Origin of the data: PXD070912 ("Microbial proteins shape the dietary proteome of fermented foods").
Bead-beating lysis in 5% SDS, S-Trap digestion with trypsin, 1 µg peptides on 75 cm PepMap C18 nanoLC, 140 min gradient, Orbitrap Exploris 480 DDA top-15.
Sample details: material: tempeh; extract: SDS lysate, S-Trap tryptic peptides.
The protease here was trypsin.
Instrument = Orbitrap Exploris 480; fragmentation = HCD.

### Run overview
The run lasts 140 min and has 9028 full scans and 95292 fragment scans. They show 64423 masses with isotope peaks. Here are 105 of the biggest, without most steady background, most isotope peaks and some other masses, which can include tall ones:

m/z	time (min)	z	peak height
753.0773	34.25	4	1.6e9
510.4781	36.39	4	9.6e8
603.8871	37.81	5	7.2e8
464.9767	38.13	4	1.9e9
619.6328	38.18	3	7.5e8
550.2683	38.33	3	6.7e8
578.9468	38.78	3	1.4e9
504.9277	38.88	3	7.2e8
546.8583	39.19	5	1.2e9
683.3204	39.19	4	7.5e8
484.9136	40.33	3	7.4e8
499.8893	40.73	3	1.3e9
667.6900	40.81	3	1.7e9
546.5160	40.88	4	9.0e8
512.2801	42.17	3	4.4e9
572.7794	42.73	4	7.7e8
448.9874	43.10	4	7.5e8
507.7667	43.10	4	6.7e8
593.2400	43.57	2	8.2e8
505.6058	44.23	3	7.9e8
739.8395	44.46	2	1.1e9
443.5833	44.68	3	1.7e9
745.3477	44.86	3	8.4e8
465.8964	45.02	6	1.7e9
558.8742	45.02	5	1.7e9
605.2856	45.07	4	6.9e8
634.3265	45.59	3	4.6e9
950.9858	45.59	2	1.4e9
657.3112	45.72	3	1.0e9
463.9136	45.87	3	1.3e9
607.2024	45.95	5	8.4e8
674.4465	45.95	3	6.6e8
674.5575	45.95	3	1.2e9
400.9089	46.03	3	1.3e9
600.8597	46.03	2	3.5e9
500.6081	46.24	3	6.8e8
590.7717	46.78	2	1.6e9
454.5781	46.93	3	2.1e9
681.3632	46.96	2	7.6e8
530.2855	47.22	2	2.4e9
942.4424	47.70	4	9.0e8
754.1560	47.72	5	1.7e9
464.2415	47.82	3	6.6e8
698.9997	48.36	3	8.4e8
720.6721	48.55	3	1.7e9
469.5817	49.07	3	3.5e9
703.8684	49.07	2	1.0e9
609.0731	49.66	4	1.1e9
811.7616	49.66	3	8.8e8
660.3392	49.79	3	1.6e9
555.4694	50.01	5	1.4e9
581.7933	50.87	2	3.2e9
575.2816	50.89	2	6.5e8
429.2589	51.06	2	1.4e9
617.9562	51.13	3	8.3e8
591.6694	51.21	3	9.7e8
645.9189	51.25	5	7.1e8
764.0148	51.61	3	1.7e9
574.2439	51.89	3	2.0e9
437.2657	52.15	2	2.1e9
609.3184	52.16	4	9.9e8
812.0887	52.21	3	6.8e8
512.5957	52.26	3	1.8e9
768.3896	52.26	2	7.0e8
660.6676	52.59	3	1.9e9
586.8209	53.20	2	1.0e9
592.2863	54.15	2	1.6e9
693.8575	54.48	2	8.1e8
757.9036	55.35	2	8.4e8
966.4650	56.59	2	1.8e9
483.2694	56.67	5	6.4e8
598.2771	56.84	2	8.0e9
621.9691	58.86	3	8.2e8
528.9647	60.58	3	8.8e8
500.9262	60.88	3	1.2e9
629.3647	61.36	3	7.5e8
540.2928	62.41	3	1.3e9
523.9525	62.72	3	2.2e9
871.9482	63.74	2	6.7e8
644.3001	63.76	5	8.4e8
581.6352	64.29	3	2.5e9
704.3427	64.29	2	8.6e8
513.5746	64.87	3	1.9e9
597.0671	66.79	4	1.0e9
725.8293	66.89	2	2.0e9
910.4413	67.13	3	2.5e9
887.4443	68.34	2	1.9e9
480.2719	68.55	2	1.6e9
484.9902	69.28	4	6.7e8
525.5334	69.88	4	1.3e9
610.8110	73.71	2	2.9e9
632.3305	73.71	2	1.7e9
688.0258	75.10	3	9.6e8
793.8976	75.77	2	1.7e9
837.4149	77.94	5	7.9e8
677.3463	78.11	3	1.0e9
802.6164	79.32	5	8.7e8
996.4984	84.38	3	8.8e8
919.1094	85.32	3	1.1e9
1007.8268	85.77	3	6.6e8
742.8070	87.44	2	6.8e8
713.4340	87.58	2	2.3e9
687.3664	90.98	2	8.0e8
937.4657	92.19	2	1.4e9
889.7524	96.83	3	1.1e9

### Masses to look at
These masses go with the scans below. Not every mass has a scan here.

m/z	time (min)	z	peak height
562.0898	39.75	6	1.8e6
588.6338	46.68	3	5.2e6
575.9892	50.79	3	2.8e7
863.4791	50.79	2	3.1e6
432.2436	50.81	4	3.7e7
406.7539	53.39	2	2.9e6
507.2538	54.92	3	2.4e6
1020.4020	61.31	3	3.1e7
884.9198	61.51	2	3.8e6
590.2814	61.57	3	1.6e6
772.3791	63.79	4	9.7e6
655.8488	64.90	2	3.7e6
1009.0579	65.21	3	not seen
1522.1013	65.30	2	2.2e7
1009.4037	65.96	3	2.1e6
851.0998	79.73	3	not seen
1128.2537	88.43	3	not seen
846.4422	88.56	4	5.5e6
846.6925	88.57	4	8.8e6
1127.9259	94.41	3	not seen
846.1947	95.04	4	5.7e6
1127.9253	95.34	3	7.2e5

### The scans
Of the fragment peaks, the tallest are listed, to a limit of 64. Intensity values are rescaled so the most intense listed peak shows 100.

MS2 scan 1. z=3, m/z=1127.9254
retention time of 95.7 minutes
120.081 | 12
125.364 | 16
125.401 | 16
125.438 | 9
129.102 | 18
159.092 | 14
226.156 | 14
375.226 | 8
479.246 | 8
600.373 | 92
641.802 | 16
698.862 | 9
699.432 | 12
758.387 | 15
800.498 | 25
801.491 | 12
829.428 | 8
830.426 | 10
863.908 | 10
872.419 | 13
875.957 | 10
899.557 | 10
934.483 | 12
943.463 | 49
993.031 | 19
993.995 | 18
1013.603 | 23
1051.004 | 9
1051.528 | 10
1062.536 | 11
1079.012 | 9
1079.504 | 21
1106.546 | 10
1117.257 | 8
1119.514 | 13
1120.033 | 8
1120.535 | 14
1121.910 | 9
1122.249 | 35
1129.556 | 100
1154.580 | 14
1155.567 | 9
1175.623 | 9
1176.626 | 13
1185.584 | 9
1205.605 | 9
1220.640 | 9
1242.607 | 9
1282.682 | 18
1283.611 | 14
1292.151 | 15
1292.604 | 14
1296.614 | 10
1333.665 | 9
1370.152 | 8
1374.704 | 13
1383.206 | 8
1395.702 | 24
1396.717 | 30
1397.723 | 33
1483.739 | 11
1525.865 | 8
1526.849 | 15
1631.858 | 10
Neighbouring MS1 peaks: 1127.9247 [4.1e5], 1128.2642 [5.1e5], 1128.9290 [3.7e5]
Peptide candidates:
- FRLPEDANPNQISC(cam)TLENGVLNVTVPKVEK	confident
Annotation: 375.226 y3+, 600.373 y5+, 699.432 y6+, 800.498 y7+, 899.557 y8+, 1013.603 y9+, 1525.865 y14+, 758.387 b6+, 829.428 b7+, 943.463 b8+, 1154.580 b10+, 641.802 b11++, 1395.702 b12+, 872.419 b15++, 1079.012 b19++, 129.102 y1-H2O+, 863.908 b15-NH3++, 1119.514 b20-H2O++, 1120.033 b20-NH3++, 1333.665 b24-NH3++, 1383.206 b25-NH3++, 1121.910 precursor-H2O+++, 1122.249 precursor-NH3+++, 226.156 internal PK, 120.081 imm. F, 1079.504 b19++ iso1, 1120.535 b20-NH3++ iso1, 1396.717 b12+ iso1, 1397.723 b12+ iso2

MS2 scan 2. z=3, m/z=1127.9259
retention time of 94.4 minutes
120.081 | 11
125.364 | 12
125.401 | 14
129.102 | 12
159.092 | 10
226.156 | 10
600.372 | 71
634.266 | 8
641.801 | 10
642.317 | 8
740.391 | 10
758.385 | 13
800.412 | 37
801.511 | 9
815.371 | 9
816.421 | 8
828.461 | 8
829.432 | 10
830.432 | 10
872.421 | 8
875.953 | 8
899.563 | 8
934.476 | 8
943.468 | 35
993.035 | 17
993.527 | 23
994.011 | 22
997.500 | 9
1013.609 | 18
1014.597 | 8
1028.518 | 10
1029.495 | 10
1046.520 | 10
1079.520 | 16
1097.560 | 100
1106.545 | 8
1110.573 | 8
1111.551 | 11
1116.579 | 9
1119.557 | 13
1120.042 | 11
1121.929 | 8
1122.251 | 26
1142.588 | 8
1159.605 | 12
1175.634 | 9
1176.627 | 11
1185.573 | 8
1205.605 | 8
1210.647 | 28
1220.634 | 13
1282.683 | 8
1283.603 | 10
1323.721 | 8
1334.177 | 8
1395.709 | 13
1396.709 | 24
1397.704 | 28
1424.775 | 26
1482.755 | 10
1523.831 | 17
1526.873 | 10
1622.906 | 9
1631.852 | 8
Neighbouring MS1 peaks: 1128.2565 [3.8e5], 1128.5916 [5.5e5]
The same precursor as scan 1. Shared peaks include scan 1's b7+, b8+, b11++, b12+, b15++, y5+, y8+ and y9+.
Peptide candidates:
- FRLPEDANPNQISC(cam)TLENGVLNVTVPKVEK	fairly confident
Annotation: 600.372 y5+, 899.563 y8+, 1013.609 y9+, 994.011 y18++, 758.385 b6+, 829.432 b7+, 943.468 b8+, 641.801 b11++, 1395.709 b12+, 1482.755 b13+, 872.421 b15++, 129.102 y1-H2O+, 740.391 b6-H2O+, 1119.557 b20-H2O++, 1120.042 b20-NH3++, 1121.929 precursor-H2O+++, 1122.251 precursor-NH3+++, 120.081 imm. F, 830.432 b7+ iso1

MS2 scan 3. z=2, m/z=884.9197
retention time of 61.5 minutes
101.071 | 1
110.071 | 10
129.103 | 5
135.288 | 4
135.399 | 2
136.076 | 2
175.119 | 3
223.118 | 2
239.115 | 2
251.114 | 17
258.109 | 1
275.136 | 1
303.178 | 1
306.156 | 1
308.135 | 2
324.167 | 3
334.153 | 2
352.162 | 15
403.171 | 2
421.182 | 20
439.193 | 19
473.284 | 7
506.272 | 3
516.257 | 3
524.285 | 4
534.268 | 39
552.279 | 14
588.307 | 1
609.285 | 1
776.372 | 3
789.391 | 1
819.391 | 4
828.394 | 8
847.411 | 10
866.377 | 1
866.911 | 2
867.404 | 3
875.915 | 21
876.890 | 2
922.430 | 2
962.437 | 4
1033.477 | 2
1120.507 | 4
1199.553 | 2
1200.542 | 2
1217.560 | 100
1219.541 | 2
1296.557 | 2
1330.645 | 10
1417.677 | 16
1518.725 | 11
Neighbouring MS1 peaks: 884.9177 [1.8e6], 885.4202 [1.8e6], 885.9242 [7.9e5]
Peptide candidates:
- (ac)-AHTSLPSADAGMDAVQR	confident
Annotation: 175.119 y1+, 303.178 y2+, 473.284 y4+, 588.307 y5+, 776.372 y7+, 847.411 y8+, 962.437 y9+, 1033.477 y10+, 1120.507 y11+, 1217.560 y12+, 609.285 y12++, 1330.645 y13+, 1417.677 y14+, 1518.725 y15+, 828.394 y16++, 251.114 b2+, 352.162 b3+, 439.193 b4+, 552.279 b5+, 922.430 b9+, 1296.557 b13+, 1199.553 y12-H2O+, 1200.542 y12-NH3+, 819.391 y16-H2O++, 334.153 b3-H2O+, 421.182 b4-H2O+, 534.268 b5-H2O+, 789.391 b8-H2O+, 223.118 a2+, 324.167 a3+, 524.285 a5+, 875.915 precursor-H2O++, 239.115 internal HT, 258.109 internal ADA, 101.071 imm. Q, 110.071 imm. H

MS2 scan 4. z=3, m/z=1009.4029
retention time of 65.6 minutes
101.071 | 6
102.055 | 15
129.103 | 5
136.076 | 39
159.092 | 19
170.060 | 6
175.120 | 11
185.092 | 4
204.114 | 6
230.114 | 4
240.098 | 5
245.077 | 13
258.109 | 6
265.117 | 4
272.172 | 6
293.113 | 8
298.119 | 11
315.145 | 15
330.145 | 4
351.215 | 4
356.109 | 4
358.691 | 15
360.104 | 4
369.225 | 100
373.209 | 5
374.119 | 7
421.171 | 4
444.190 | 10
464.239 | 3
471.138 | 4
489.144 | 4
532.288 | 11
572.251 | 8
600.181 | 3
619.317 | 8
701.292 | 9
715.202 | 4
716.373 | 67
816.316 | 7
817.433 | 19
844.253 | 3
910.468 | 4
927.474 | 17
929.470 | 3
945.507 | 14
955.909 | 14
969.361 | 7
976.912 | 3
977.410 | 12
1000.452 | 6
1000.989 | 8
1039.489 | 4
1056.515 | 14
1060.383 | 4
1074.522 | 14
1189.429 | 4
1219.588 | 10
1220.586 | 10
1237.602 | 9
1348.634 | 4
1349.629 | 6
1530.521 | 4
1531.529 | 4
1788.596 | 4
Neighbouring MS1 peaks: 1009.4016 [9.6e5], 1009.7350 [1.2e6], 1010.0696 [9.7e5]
Peptide candidates: unidentified

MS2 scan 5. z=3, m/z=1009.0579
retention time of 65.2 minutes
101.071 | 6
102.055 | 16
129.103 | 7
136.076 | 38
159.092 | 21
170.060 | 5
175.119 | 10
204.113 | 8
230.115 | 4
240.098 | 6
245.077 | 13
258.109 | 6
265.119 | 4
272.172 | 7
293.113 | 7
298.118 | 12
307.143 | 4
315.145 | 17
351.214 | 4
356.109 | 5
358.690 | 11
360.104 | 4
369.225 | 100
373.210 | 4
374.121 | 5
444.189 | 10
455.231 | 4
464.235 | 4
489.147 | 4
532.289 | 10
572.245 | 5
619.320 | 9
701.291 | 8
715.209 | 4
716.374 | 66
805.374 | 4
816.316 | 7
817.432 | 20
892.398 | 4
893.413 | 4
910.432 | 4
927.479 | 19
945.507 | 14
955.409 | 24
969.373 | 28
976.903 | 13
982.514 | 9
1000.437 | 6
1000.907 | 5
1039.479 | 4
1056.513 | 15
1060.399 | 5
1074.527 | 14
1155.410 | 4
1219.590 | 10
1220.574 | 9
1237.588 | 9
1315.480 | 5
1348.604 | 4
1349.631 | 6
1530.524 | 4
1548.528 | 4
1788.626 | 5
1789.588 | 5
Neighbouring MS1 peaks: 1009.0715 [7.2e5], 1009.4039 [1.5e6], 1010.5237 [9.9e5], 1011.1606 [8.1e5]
Peptide candidates: unassigned

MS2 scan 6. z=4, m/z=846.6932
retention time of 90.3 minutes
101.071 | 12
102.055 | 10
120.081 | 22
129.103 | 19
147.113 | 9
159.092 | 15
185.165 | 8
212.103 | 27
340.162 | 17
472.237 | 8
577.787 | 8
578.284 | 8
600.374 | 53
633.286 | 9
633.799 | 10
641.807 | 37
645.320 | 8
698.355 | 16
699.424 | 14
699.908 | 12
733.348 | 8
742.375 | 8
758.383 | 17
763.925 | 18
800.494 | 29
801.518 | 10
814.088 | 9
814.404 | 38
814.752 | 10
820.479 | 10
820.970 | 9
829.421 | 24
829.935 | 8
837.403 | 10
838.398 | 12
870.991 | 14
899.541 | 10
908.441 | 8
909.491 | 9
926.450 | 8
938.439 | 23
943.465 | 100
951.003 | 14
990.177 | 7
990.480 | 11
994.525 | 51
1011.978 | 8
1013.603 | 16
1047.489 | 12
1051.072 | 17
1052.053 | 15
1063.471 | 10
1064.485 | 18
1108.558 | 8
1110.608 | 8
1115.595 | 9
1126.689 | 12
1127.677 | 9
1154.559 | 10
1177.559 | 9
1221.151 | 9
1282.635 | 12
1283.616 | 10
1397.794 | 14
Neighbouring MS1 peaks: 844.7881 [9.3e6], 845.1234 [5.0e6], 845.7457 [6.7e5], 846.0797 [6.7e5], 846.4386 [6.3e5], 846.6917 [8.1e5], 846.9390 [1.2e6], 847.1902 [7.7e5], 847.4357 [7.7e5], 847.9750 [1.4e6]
Peptide candidates:
- FRLPEDANPNQISC(cam)TLEN(deam)GVLNVTVPKVEK isolated at M+1	fairly confident
Annotation: 147.113 y1+, 600.374 y5+, 800.494 y7+, 1013.603 y9+, 1126.689 y10+, 1397.794 y13+, 763.925 y14++, 820.479 y15++, 870.991 y16++, 951.003 y17++, 994.525 y18++, 1051.072 y19++, 814.088 y22+++, 742.375 y27++++, 758.383 b6+, 829.421 b7+, 943.465 b8+, 472.237 b8++, 1154.559 b10+, 577.787 b10++, 1282.635 b11+, 641.807 b11++, 698.355 b12++, 129.103 y1-H2O+, 926.450 b8-NH3+, 733.348 b13-NH3++, 1283.616 b23-NH3++, 212.103 internal NP, 340.162 internal PNQ, 101.071 imm. Q, 102.055 imm. E, 120.081 imm. F, 578.284 b10++ iso1

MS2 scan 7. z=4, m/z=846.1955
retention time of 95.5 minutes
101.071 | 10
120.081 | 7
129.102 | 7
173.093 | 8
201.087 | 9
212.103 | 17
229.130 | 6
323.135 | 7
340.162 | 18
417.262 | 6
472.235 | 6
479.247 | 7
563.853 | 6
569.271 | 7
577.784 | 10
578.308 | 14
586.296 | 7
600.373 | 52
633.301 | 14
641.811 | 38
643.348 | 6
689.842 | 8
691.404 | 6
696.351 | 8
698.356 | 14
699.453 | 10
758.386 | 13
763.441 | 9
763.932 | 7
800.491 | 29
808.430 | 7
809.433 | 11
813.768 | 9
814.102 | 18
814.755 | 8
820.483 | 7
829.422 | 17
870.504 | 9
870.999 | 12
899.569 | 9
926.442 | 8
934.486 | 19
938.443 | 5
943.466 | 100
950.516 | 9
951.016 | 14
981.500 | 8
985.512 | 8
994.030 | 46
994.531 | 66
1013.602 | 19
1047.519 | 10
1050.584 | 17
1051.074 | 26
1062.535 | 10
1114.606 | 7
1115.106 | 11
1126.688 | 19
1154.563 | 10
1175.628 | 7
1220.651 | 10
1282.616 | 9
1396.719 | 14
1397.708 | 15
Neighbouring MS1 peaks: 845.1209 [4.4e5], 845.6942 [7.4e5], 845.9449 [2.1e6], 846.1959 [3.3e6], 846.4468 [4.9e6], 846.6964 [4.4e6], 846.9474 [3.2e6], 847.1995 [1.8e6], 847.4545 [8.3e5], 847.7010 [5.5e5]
The same neutral mass as scan 1, in a different charge state and at about the same time. Shared peaks include that scan's b6+, b7+, b8+, b10+, b11++, y5+, y7+ and y9+.
Peptide candidates:
- FRLPEDANPNQISC(cam)TLENGVLNVTVPKVEK	confident
Annotation: 600.373 y5+, 800.491 y7+, 1013.602 y9+, 1126.688 y10+, 563.853 y10++, 763.441 y14++, 870.504 y16++, 950.516 y17++, 994.030 y18++, 1050.584 y19++, 1114.606 y20++, 813.768 y22+++, 809.433 y29++++, 417.262 b3+, 758.386 b6+, 829.422 b7+, 943.466 b8+, 472.235 b8++, 1154.563 b10+, 577.784 b10++, 1282.616 b11+, 641.811 b11++, 698.356 b12++, 129.102 y1-H2O+, 985.512 y18-NH3++, 926.442 b8-NH3+, 569.271 b10-NH3++, 633.301 b11-NH3++, 689.842 b12-NH3++, 212.103 internal NP, 340.162 internal PNQ, 101.071 imm. Q, 120.081 imm. F, 814.102 y22+++ iso1, 870.999 y16++ iso1, 951.016 y17++ iso1, 994.531 y18++ iso1, 1115.106 y20++ iso1

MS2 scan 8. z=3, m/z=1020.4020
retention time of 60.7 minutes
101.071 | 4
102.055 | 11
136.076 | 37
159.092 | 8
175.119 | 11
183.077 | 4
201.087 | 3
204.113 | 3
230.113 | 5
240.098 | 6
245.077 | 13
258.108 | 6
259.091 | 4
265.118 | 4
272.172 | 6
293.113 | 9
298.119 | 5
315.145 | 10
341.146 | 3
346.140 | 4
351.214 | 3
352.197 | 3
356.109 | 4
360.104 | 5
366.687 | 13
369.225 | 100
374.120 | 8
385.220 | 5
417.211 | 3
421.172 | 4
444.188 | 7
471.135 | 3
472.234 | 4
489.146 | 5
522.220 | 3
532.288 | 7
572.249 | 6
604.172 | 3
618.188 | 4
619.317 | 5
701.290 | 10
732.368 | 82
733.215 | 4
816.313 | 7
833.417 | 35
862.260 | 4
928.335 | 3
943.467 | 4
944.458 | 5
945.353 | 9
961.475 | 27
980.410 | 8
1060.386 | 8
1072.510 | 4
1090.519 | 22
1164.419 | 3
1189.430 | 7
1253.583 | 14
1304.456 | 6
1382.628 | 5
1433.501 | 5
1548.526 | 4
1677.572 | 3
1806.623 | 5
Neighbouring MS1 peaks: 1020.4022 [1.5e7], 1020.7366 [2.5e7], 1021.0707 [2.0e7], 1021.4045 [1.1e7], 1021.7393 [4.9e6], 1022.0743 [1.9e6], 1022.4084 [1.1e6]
Peptide candidates:
- WQEQEDEDEDEDEEYEQTP(ox)SYPPR	fairly confident
Annotation: 175.119 y1+, 272.172 y2+, 369.225 y3+, 532.288 y4+, 619.317 y5+, 732.368 y6+, 366.687 y6++, 833.417 y7+, 417.211 y7++, 961.475 y8+, 1090.519 y9+, 1253.583 y10+, 1382.628 y11+, 315.145 b2+, 444.188 b3+, 572.249 b4+, 701.290 b5+, 816.313 b6+, 945.353 b7+, 1060.386 b8+, 1189.430 b9+, 1304.456 b10+, 1433.501 b11+, 1548.526 b12+, 1677.572 b13+, 1806.623 b14+, 351.214 y3-H2O+, 352.197 y3-NH3+, 943.467 y8-H2O+, 472.234 y8-H2O++, 1072.510 y9-H2O+, 298.119 b2-NH3+, 928.335 b7-NH3+, 183.077 internal P(ox)S-H2O, 201.087 internal P(ox)S, 230.113 internal QT, 240.098 internal QE-H2O, 245.077 internal ED, 258.108 internal QE, 259.091 internal EE, 265.118 internal EY-CO, 293.113 internal EY, 356.109 internal EDE-H2O, 360.104 internal DED, 374.120 internal EDE, 421.172 internal YEQ, 489.146 internal EDED, 522.220 internal YEQT, 101.071 imm. Q, 102.055 imm. E, 136.076 imm. Y, 159.092 imm. W

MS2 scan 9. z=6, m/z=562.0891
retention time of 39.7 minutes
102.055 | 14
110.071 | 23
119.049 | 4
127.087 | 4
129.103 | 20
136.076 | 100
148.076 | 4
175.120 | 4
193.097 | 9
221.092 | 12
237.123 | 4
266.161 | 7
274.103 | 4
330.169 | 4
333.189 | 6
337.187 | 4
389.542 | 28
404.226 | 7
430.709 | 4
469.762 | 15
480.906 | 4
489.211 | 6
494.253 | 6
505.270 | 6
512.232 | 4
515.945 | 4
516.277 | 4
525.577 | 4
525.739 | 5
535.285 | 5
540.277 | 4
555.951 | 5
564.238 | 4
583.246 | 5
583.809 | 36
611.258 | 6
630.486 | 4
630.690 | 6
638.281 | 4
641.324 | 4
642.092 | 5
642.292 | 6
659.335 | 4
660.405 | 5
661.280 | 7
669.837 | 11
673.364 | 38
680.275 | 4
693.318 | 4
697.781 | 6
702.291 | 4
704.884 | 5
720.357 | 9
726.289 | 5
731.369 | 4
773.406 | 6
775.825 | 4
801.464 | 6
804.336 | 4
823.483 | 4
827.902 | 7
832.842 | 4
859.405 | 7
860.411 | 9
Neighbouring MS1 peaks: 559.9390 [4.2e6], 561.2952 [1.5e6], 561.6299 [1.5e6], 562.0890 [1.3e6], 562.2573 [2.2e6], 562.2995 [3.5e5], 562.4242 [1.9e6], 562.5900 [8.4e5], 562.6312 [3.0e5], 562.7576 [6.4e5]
Peptide candidates:
- YGPGYHDTDYGHGHGVGGTTGDPMHKPATAGTR	fairly confident
Annotation: 175.120 y1+, 333.189 y3+, 404.226 y4+, 505.270 y5+, 673.364 y7+, 337.187 y7++, 801.464 y8+, 469.762 y9++, 535.285 y10++, 583.809 y11++, 389.542 y11+++, 641.324 y12++, 669.837 y13++, 720.357 y14++, 827.902 y17++, 221.092 b2+, 193.097 a2+, 266.161 internal HK, 274.103 internal TGD, 494.253 internal PMHK, 110.071 imm. H, 136.076 imm. Y

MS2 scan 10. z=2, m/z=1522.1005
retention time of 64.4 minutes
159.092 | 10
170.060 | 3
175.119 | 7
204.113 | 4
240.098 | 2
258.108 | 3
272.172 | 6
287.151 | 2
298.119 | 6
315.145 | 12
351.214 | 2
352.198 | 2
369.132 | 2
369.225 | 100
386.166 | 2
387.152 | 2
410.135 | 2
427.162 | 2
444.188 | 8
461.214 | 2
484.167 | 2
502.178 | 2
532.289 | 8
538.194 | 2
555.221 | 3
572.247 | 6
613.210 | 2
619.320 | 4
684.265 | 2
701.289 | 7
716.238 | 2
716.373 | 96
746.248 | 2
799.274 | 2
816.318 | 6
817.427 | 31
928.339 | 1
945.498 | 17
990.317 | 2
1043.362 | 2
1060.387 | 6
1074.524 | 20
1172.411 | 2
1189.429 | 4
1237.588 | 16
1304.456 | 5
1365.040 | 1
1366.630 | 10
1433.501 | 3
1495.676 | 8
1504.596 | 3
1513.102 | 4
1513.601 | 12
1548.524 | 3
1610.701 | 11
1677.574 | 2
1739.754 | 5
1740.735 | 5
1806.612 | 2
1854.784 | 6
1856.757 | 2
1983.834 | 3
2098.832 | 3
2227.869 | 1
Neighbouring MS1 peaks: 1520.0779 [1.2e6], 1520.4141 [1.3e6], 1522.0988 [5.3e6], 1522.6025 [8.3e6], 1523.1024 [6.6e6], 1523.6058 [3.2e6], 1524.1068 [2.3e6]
Compared with scan 8, this peptide measures about 16.00 Da lighter. Recurring here: that scan's b12+, b13+, b14+, y1+, y2+, y3+, y4+ and y5+. Shifted by that mass: scan 8's y6+ to 716.373, y7+ to 817.427, y9+ to 1074.524, y10+ to 1237.588, y11+ to 1366.630.
Peptide candidates:
- WQEQEDEDEDEDEEYEQTPSYPPR	confident
Annotation: 175.119 y1+, 272.172 y2+, 369.225 y3+, 532.289 y4+, 619.320 y5+, 716.373 y6+, 817.427 y7+, 1074.524 y9+, 1237.588 y10+, 1366.630 y11+, 1495.676 y12+, 1610.701 y13+, 1739.754 y14+, 1854.784 y15+, 2098.832 y17+, 2227.869 y18+, 1365.040 y22++, 315.145 b2+, 444.188 b3+, 572.247 b4+, 701.289 b5+, 816.318 b6+, 1060.387 b8+, 1189.429 b9+, 1304.456 b10+, 1433.501 b11+, 1548.524 b12+, 1677.574 b13+, 1806.612 b14+, 351.214 y3-H2O+, 352.198 y3-NH3+, 298.119 b2-NH3+, 427.162 b3-NH3+, 555.221 b4-NH3+, 684.265 b5-NH3+, 928.339 b7-NH3+, 1043.362 b8-NH3+, 1172.411 b9-NH3+, 287.151 a2+, 1513.102 precursor-H2O++, 240.098 internal QE-H2O, 258.108 internal QE, 386.166 internal QEQ, 387.152 internal EQE, 502.178 internal EQED, 159.092 imm. W, 1513.601 precursor-H2O++ iso1

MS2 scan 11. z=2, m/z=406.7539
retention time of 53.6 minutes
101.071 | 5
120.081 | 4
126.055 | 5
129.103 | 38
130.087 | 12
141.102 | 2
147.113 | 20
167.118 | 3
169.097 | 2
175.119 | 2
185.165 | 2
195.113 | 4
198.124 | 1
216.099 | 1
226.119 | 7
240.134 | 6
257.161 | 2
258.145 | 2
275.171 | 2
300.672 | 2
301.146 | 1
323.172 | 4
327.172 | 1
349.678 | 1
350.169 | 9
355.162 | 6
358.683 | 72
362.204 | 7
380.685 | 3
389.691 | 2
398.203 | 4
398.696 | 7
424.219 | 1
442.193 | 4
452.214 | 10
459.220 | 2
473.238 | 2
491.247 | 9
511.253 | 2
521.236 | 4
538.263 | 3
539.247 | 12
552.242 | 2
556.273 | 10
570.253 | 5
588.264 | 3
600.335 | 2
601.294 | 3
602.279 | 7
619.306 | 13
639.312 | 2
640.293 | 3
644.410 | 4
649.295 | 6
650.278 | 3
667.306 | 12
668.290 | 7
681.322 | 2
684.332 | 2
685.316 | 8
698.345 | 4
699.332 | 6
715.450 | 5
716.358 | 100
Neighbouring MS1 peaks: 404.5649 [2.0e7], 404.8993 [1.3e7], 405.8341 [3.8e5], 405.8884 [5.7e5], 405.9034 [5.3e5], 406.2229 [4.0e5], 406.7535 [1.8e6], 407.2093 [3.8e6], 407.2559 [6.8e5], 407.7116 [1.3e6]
Peptide candidates: unassigned

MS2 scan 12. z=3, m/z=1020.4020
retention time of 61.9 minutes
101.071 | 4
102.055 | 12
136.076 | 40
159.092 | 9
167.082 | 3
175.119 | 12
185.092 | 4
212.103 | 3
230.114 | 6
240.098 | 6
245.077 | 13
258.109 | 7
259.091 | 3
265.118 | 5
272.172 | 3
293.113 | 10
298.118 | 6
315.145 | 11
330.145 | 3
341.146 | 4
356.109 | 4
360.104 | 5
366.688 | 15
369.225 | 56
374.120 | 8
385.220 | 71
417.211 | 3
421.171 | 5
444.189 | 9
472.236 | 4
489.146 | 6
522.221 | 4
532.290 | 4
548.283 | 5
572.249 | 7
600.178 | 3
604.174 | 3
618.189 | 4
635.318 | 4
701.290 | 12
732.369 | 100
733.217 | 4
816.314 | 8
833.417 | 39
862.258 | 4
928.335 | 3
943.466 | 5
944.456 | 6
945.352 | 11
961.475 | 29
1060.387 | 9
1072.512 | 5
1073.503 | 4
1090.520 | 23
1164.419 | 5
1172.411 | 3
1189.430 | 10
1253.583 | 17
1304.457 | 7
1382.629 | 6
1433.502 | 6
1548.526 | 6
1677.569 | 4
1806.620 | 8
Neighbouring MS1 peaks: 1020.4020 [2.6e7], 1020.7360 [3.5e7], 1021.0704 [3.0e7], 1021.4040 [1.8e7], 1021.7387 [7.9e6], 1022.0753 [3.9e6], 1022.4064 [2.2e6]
Same precursor as scan 8. A modification may sit on another residue here, which would move the fragments between the two sites. The peaks in common include scan 8's y6+, y6++, y7+, y7++, y8+, y9+, y10+ and y11+.
Peptide candidates:
- WQEQEDEDEDEDEEYEQTPSYP(ox)PR	leaning
- WQEQEDEDEDEDEEYEQTPSYPP(ox)R	doubtful
Annotation (best match): 175.119 y1+, 272.172 y2+, 385.220 y3+, 548.283 y4+, 635.318 y5+, 732.369 y6+, 366.688 y6++, 833.417 y7+, 417.211 y7++, 961.475 y8+, 1090.520 y9+, 1253.583 y10+, 1382.629 y11+, 315.145 b2+, 444.189 b3+, 572.249 b4+, 701.290 b5+, 816.314 b6+, 945.352 b7+, 1060.387 b8+, 1189.430 b9+, 1304.457 b10+, 1433.502 b11+, 1548.526 b12+, 1677.569 b13+, 1806.620 b14+, 943.466 y8-H2O+, 944.456 y8-NH3+, 472.236 y8-H2O++, 1072.512 y9-H2O+, 298.118 b2-NH3+, 928.335 b7-NH3+, 1172.411 b9-NH3+, 167.082 internal PS-H2O, 185.092 internal PS, 212.103 internal QT-H2O, 230.114 internal QT, 240.098 internal QE-H2O, 245.077 internal ED, 258.109 internal QE, 259.091 internal EE, 265.118 internal EY-CO, 293.113 internal EY, 356.109 internal EDE-H2O, 360.104 internal DED, 374.120 internal EDE, 421.171 internal YEQ, 489.146 internal EDED, 522.221 internal YEQT, 101.071 imm. Q, 102.055 imm. E, 136.076 imm. Y, 159.092 imm. W

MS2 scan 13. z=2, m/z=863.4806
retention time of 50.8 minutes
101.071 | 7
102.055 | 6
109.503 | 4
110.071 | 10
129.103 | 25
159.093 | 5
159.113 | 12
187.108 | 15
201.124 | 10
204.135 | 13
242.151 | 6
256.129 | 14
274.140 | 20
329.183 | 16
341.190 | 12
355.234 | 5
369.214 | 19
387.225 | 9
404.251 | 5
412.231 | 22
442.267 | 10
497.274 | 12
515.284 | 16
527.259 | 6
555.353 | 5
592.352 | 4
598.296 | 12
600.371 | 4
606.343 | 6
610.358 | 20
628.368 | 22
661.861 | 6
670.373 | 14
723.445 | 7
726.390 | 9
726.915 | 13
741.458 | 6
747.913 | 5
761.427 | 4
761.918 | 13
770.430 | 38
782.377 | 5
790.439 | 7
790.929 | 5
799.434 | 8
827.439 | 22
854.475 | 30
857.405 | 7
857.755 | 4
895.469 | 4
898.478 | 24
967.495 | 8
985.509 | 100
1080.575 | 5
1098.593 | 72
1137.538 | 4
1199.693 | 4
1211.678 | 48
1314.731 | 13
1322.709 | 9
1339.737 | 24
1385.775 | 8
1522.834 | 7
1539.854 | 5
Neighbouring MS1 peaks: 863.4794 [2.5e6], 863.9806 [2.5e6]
Peptide candidates:
- SVSLQLISATKADAHGK	confident
Annotation: 204.135 y2+, 412.231 y4+, 527.259 y5+, 598.296 y6+, 726.390 y7+, 827.439 y8+, 898.478 y9+, 985.509 y10+, 1098.593 y11+, 1211.678 y12+, 606.343 y12++, 1339.737 y13+, 670.373 y13++, 726.915 y14++, 1539.854 y15+, 770.430 y15++, 187.108 b2+, 274.140 b3+, 387.225 b4+, 515.284 b5+, 628.368 b6+, 741.458 b7+, 1199.693 b12+, 1314.731 b13+, 1385.775 b14+, 1522.834 b15+, 761.918 b15++, 129.103 y1-H2O+, 967.495 y10-H2O+, 1080.575 y11-H2O+, 1322.709 y13-NH3+, 661.861 y13-NH3++, 761.427 y15-H2O++, 256.129 b3-H2O+, 369.214 b4-H2O+, 497.274 b5-H2O+, 610.358 b6-H2O+, 723.445 b7-H2O+, 159.113 a2+, 600.371 a6+, 854.475 precursor-H2O++, 201.124 internal SL, 242.151 internal LQ, 329.183 internal SLQ, 355.234 internal LQL, 442.267 internal SLQL, 101.071 imm. Q, 110.071 imm. H

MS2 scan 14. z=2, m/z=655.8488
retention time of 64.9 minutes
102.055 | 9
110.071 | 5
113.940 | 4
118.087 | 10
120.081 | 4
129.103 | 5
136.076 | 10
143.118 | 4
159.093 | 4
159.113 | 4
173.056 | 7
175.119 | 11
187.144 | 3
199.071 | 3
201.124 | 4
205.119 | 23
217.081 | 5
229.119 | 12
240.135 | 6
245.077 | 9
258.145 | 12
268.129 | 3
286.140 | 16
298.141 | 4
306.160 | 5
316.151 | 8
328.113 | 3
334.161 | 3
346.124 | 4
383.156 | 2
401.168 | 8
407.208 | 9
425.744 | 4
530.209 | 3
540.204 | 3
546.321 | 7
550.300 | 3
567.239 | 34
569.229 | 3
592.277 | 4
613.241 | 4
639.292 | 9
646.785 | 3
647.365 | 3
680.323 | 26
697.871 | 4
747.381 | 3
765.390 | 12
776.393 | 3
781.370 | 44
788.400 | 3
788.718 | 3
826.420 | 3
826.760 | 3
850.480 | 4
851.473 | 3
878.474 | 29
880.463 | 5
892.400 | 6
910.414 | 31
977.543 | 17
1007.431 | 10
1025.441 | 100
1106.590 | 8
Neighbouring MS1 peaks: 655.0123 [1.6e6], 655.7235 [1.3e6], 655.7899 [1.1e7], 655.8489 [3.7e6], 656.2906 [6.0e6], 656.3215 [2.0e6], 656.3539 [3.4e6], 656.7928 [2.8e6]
Peptide candidates:
- ILGHEASGIVESV	confident
Annotation: 118.087 y1+, 205.119 y2+, 334.161 y3+, 550.300 b5+, 765.390 b8+, 878.474 b9+, 977.543 b10+, 1106.590 b11+, 316.151 y3-H2O+, 747.381 b8-H2O+, 850.480 a9+, 240.135 internal SGI-H2O, 258.145 internal SGI, 102.055 imm. E, 110.071 imm. H

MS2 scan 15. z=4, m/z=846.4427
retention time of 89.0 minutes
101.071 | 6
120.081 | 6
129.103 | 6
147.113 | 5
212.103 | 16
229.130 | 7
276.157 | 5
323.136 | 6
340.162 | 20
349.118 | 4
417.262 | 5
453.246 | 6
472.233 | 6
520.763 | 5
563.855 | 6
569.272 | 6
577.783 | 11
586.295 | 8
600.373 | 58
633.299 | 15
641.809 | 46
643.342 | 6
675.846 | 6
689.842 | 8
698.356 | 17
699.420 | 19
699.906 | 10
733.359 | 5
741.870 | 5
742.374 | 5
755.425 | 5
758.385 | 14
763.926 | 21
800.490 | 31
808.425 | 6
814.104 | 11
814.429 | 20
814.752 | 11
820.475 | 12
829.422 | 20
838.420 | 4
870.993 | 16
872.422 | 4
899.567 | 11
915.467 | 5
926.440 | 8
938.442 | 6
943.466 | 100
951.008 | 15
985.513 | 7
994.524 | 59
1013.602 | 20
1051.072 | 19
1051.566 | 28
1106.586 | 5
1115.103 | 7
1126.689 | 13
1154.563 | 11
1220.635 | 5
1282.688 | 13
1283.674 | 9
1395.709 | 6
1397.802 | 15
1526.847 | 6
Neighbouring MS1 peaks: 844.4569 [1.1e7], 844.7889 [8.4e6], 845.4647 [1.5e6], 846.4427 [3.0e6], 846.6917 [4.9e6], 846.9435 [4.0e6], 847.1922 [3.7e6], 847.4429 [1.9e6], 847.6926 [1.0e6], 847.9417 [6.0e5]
Against scan 2, this peptide measures about 0.99 Da heavier. The peaks in common include that scan's b6+, b7+, b8+, b11++, b12+, y5+ and y9+. Shifted by that mass, divided by the ion's charge: that scan's y18++ to 994.524.
Peptide candidates:
- FRLPEDANPNQISC(cam)TLEN(deam)GVLNVTVPKVEK	fairly confident
Annotation: 147.113 y1+, 276.157 y2+, 600.373 y5+, 800.490 y7+, 1013.602 y9+, 1126.689 y10+, 1397.802 y13+, 1526.847 y14+, 763.926 y14++, 820.475 y15++, 870.993 y16++, 951.008 y17++, 994.524 y18++, 1051.072 y19++, 1115.103 y20++, 1220.635 y22++, 814.104 y22+++, 742.374 y27++++, 417.262 b3+, 758.385 b6+, 829.422 b7+, 943.466 b8+, 472.233 b8++, 520.763 b9++, 1154.563 b10+, 577.783 b10++, 641.809 b11++, 1395.709 b12+, 698.356 b12++, 741.870 b13++, 129.103 y1-H2O+, 985.513 y18-H2O++, 1106.586 y20-NH3++, 926.440 b8-NH3+, 569.272 b10-NH3++, 633.299 b11-NH3++, 689.842 b12-NH3++, 733.359 b13-NH3++, 915.467 a8+, 212.103 internal NP, 340.162 internal PNQ, 349.118 internal SC(cam)T, 453.246 internal PNQI, 101.071 imm. Q, 120.081 imm. F, 1051.566 y19++ iso1

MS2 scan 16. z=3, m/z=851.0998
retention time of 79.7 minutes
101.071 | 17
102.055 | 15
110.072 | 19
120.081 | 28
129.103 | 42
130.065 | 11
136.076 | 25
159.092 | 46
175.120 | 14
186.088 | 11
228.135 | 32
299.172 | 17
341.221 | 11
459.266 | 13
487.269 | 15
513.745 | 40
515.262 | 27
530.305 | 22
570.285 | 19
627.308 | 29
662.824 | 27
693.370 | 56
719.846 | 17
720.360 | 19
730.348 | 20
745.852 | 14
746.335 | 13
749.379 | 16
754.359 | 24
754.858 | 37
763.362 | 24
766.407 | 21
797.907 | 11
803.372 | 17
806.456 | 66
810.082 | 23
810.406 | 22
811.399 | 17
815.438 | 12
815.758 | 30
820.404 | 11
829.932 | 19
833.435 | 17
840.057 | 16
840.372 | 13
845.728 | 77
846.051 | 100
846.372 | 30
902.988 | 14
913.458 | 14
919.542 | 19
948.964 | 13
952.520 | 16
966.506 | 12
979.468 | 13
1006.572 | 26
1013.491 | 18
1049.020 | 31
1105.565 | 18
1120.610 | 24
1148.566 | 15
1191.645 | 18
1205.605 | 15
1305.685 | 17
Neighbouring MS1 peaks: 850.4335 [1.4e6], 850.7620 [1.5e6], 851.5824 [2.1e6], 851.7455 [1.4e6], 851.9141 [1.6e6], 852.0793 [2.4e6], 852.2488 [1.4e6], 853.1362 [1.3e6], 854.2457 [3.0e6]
Peptide candidates:
- LGGLLAEASSEEDFSGKVGQSTVLR isolated at M+1	leaning
Annotation: 175.120 y1+, 913.458 y17++, 948.964 y18++, 1013.491 y19++, 1049.020 y20++, 1105.565 y21++, 228.135 b3+, 341.221 b4+, 979.468 b20-H2O++, 101.071 imm. Q, 102.055 imm. E, 120.081 imm. F

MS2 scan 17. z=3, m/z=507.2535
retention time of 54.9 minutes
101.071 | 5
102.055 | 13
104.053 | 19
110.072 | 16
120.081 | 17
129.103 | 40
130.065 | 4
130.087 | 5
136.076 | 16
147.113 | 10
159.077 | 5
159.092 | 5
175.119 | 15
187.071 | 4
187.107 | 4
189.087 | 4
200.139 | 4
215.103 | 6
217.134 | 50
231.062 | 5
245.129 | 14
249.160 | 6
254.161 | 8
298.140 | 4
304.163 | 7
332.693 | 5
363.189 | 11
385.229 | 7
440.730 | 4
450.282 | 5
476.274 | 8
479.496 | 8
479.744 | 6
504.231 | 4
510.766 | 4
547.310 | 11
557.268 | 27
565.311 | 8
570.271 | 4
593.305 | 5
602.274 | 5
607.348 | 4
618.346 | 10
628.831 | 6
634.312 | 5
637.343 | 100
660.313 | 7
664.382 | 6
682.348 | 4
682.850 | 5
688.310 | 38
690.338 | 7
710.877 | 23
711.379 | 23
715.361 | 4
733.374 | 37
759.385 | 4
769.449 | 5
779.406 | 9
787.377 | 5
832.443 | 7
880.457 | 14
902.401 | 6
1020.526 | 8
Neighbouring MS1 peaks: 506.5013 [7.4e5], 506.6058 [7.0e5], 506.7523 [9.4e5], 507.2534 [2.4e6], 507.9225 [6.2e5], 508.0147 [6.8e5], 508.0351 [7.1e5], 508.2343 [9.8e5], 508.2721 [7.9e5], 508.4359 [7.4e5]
Peptide candidates:
- GRDVEMVDAALSEK	confident
Annotation: 147.113 y1+, 363.189 y3+, 476.274 y4+, 547.310 y5+, 618.346 y6+, 733.374 y7+, 832.443 y8+, 557.268 b5+, 688.310 b6+, 787.377 b7+, 902.401 b8+, 129.103 y1-H2O+, 130.087 y1-NH3+, 715.361 y7-H2O+, 660.313 a6+, 759.385 a7+, 102.055 imm. E, 104.053 imm. M

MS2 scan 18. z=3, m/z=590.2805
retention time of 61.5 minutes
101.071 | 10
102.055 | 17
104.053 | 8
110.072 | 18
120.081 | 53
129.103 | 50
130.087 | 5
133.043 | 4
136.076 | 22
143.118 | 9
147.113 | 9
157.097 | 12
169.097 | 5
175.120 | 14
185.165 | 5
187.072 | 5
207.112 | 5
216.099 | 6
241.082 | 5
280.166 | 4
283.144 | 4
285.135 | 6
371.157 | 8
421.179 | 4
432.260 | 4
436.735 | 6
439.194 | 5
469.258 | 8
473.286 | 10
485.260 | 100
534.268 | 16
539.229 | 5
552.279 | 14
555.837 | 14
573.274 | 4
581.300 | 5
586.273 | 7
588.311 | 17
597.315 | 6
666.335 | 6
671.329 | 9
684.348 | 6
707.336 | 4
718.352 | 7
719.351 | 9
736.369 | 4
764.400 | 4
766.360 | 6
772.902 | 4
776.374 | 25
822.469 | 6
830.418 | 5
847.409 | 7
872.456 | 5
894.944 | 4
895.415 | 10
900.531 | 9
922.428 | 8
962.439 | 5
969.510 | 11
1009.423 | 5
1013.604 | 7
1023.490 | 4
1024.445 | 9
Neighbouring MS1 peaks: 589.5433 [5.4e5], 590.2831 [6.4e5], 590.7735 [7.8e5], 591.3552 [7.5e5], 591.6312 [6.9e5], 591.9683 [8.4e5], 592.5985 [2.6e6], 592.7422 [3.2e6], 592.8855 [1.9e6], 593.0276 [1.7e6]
The same neutral mass as scan 3, at another charge and at about the same time. Recurring here: scan 3's b5+, b9+, y1+, y4+, y5+, y7+, y8+ and y9+.
Peptide candidates:
- (ac)-AHTSLPSADAGMDAVQR	confident
Annotation: 175.120 y1+, 473.286 y4+, 588.311 y5+, 719.351 y6+, 776.374 y7+, 847.409 y8+, 962.439 y9+, 439.194 b4+, 552.279 b5+, 736.369 b7+, 922.428 b9+, 534.268 b5-H2O+, 718.352 b7-H2O+, 371.157 internal PSAD, 101.071 imm. Q, 104.053 imm. M, 110.072 imm. H

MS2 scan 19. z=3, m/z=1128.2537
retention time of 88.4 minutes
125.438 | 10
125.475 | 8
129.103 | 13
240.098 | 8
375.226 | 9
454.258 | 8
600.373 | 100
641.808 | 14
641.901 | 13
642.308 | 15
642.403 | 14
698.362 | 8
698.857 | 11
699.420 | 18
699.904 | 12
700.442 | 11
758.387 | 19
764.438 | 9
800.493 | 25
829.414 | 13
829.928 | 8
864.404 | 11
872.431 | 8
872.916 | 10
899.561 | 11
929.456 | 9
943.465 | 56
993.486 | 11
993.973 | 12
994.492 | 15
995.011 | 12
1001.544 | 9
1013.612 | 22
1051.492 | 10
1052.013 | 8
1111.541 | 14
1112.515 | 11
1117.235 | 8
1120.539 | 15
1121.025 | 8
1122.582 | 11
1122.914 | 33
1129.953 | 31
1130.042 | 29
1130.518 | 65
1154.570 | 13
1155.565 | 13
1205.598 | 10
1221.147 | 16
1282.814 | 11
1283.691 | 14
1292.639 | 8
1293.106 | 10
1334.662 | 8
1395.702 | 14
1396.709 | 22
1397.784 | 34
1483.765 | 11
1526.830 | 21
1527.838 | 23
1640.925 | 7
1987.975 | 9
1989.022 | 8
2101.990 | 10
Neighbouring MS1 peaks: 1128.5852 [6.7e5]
Same neutral mass as scan 15, at another charge. Shared peaks include scan 15's b11++, b12+, b12++, y5+, y7+, y9+, y13+ and y14+.
Peptide candidates:
- FRLPEDANPNQISC(cam)TLEN(deam)GVLNVTVPKVEK	fairly confident
Annotation: 375.226 y3+, 600.373 y5+, 800.493 y7+, 899.561 y8+, 1013.612 y9+, 641.901 y12++, 1397.784 y13+, 1526.830 y14+, 1483.765 y27++, 758.387 b6+, 829.414 b7+, 943.465 b8+, 1154.570 b10+, 641.808 b11++, 1395.702 b12+, 698.362 b12++, 993.486 b17++, 129.103 y1-H2O+, 1120.539 b20-NH3++, 1122.582 precursor-NH3+++, 642.308 b11++ iso1, 642.403 y12++ iso1, 1122.914 precursor-NH3+++ iso1, 1155.565 b10+ iso1, 1396.709 b12+ iso1, 1527.838 y14+ iso1

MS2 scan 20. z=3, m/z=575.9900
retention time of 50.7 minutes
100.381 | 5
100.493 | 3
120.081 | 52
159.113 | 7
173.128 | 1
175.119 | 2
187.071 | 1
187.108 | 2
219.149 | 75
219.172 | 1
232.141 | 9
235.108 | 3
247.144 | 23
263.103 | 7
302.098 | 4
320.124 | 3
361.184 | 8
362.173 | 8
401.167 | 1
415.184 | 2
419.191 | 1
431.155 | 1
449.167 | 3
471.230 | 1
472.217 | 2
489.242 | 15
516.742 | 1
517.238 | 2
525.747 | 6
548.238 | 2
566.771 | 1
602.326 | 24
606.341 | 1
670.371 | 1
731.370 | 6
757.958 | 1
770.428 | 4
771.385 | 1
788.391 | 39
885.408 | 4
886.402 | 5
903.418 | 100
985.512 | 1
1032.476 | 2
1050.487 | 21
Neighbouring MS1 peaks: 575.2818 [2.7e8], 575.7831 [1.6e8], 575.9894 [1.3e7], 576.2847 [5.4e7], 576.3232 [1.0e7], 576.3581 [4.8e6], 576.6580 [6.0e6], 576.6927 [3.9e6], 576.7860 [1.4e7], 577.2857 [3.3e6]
The same neutral mass as scan 13, in a different charge state and at about the same time. Recurring here: scan 13's b2+, y10+, y12++, y13++ and y15++.
Peptide candidates:
- SVSLQLISATKADAHGK	fairly confident
Annotation: 985.512 y10+, 606.341 y12++, 670.371 y13++, 770.428 y15++, 187.108 b2+, 159.113 a2+
Looks chimeric with: VFDGELQEGR (2+), giving 175.119 y1+, 232.141 y2+, 247.144 b2+, 361.184 y3+, 362.173 b3+, 419.191 b4+, 489.242 y4+, 548.238 b5+, 602.326 y5+, 731.370 y6+, 788.391 y7+, 903.418 y8+, 1050.487 y9+

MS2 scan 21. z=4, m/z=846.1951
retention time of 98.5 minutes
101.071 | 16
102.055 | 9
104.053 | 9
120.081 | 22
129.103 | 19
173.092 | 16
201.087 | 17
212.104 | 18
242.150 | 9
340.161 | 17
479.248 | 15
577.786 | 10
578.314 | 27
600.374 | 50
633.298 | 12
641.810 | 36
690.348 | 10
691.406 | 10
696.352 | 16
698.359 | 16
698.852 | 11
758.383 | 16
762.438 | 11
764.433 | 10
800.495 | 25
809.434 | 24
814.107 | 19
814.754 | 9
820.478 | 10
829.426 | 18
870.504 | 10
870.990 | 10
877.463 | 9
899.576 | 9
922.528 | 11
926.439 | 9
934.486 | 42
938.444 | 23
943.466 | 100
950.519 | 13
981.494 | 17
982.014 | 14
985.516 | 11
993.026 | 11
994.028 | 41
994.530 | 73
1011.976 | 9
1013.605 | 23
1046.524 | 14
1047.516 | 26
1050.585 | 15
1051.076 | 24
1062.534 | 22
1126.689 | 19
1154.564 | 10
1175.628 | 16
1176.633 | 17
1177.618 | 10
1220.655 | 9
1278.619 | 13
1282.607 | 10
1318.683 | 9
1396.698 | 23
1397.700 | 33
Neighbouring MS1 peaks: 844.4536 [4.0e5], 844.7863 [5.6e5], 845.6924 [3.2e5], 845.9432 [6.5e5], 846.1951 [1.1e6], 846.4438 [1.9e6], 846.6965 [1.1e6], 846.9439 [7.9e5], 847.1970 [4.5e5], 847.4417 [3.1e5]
Same precursor as scan 7, but 3 min later. Recurring here: scan 7's y7+, y9+, y10+, y16++, y17++, y18++, y19++ and y29++++.
Peptide candidates:
- FRLPEDANPNQISC(cam)TLENGVLNVTVPKVEK	fairly confident
Annotation: 600.374 y5+, 800.495 y7+, 1013.605 y9+, 1126.689 y10+, 870.504 y16++, 950.519 y17++, 994.028 y18++, 1050.585 y19++, 809.434 y29++++, 758.383 b6+, 829.426 b7+, 943.466 b8+, 1154.564 b10+, 577.786 b10++, 641.810 b11++, 698.359 b12++, 129.103 y1-H2O+, 985.516 y18-NH3++, 926.439 b8-NH3+, 633.298 b11-NH3++, 340.161 internal PNQ, 101.071 imm. Q, 102.055 imm. E, 120.081 imm. F, 994.530 y18++ iso1

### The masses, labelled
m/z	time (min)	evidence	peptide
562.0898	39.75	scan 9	YGPGYHDTDYGHGHGVGGTTGDPMHKPATAGTR
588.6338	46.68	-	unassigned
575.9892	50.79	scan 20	SVSLQLISATKADAHGK
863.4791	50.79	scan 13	SVSLQLISATKADAHGK
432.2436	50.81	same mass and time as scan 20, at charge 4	SVSLQLISATKADAHGK
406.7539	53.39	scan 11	unassigned
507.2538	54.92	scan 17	GRDVEMVDAALSEK
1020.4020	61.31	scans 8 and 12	WQEQEDEDEDEDEEYEQTP(ox)SYPPR
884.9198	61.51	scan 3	(ac)-AHTSLPSADAGMDAVQR
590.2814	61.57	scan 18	(ac)-AHTSLPSADAGMDAVQR
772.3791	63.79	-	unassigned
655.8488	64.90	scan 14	ILGHEASGIVESV
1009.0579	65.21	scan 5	unassigned
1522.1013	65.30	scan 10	WQEQEDEDEDEDEEYEQTPSYPPR
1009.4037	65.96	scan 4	unassigned
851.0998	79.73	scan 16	LGGLLAEASSEEDFSGKVGQSTVLR isolated at M+1 (uncertain)
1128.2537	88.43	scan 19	FRLPEDANPNQISC(cam)TLEN(deam)GVLNVTVPKVEK
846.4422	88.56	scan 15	FRLPEDANPNQISC(cam)TLEN(deam)GVLNVTVPKVEK
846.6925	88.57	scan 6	FRLPEDANPNQISC(cam)TLEN(deam)GVLNVTVPKVEK isolated at M+1
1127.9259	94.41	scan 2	FRLPEDANPNQISC(cam)TLENGVLNVTVPKVEK
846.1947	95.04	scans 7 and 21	FRLPEDANPNQISC(cam)TLENGVLNVTVPKVEK
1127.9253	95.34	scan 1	FRLPEDANPNQISC(cam)TLENGVLNVTVPKVEK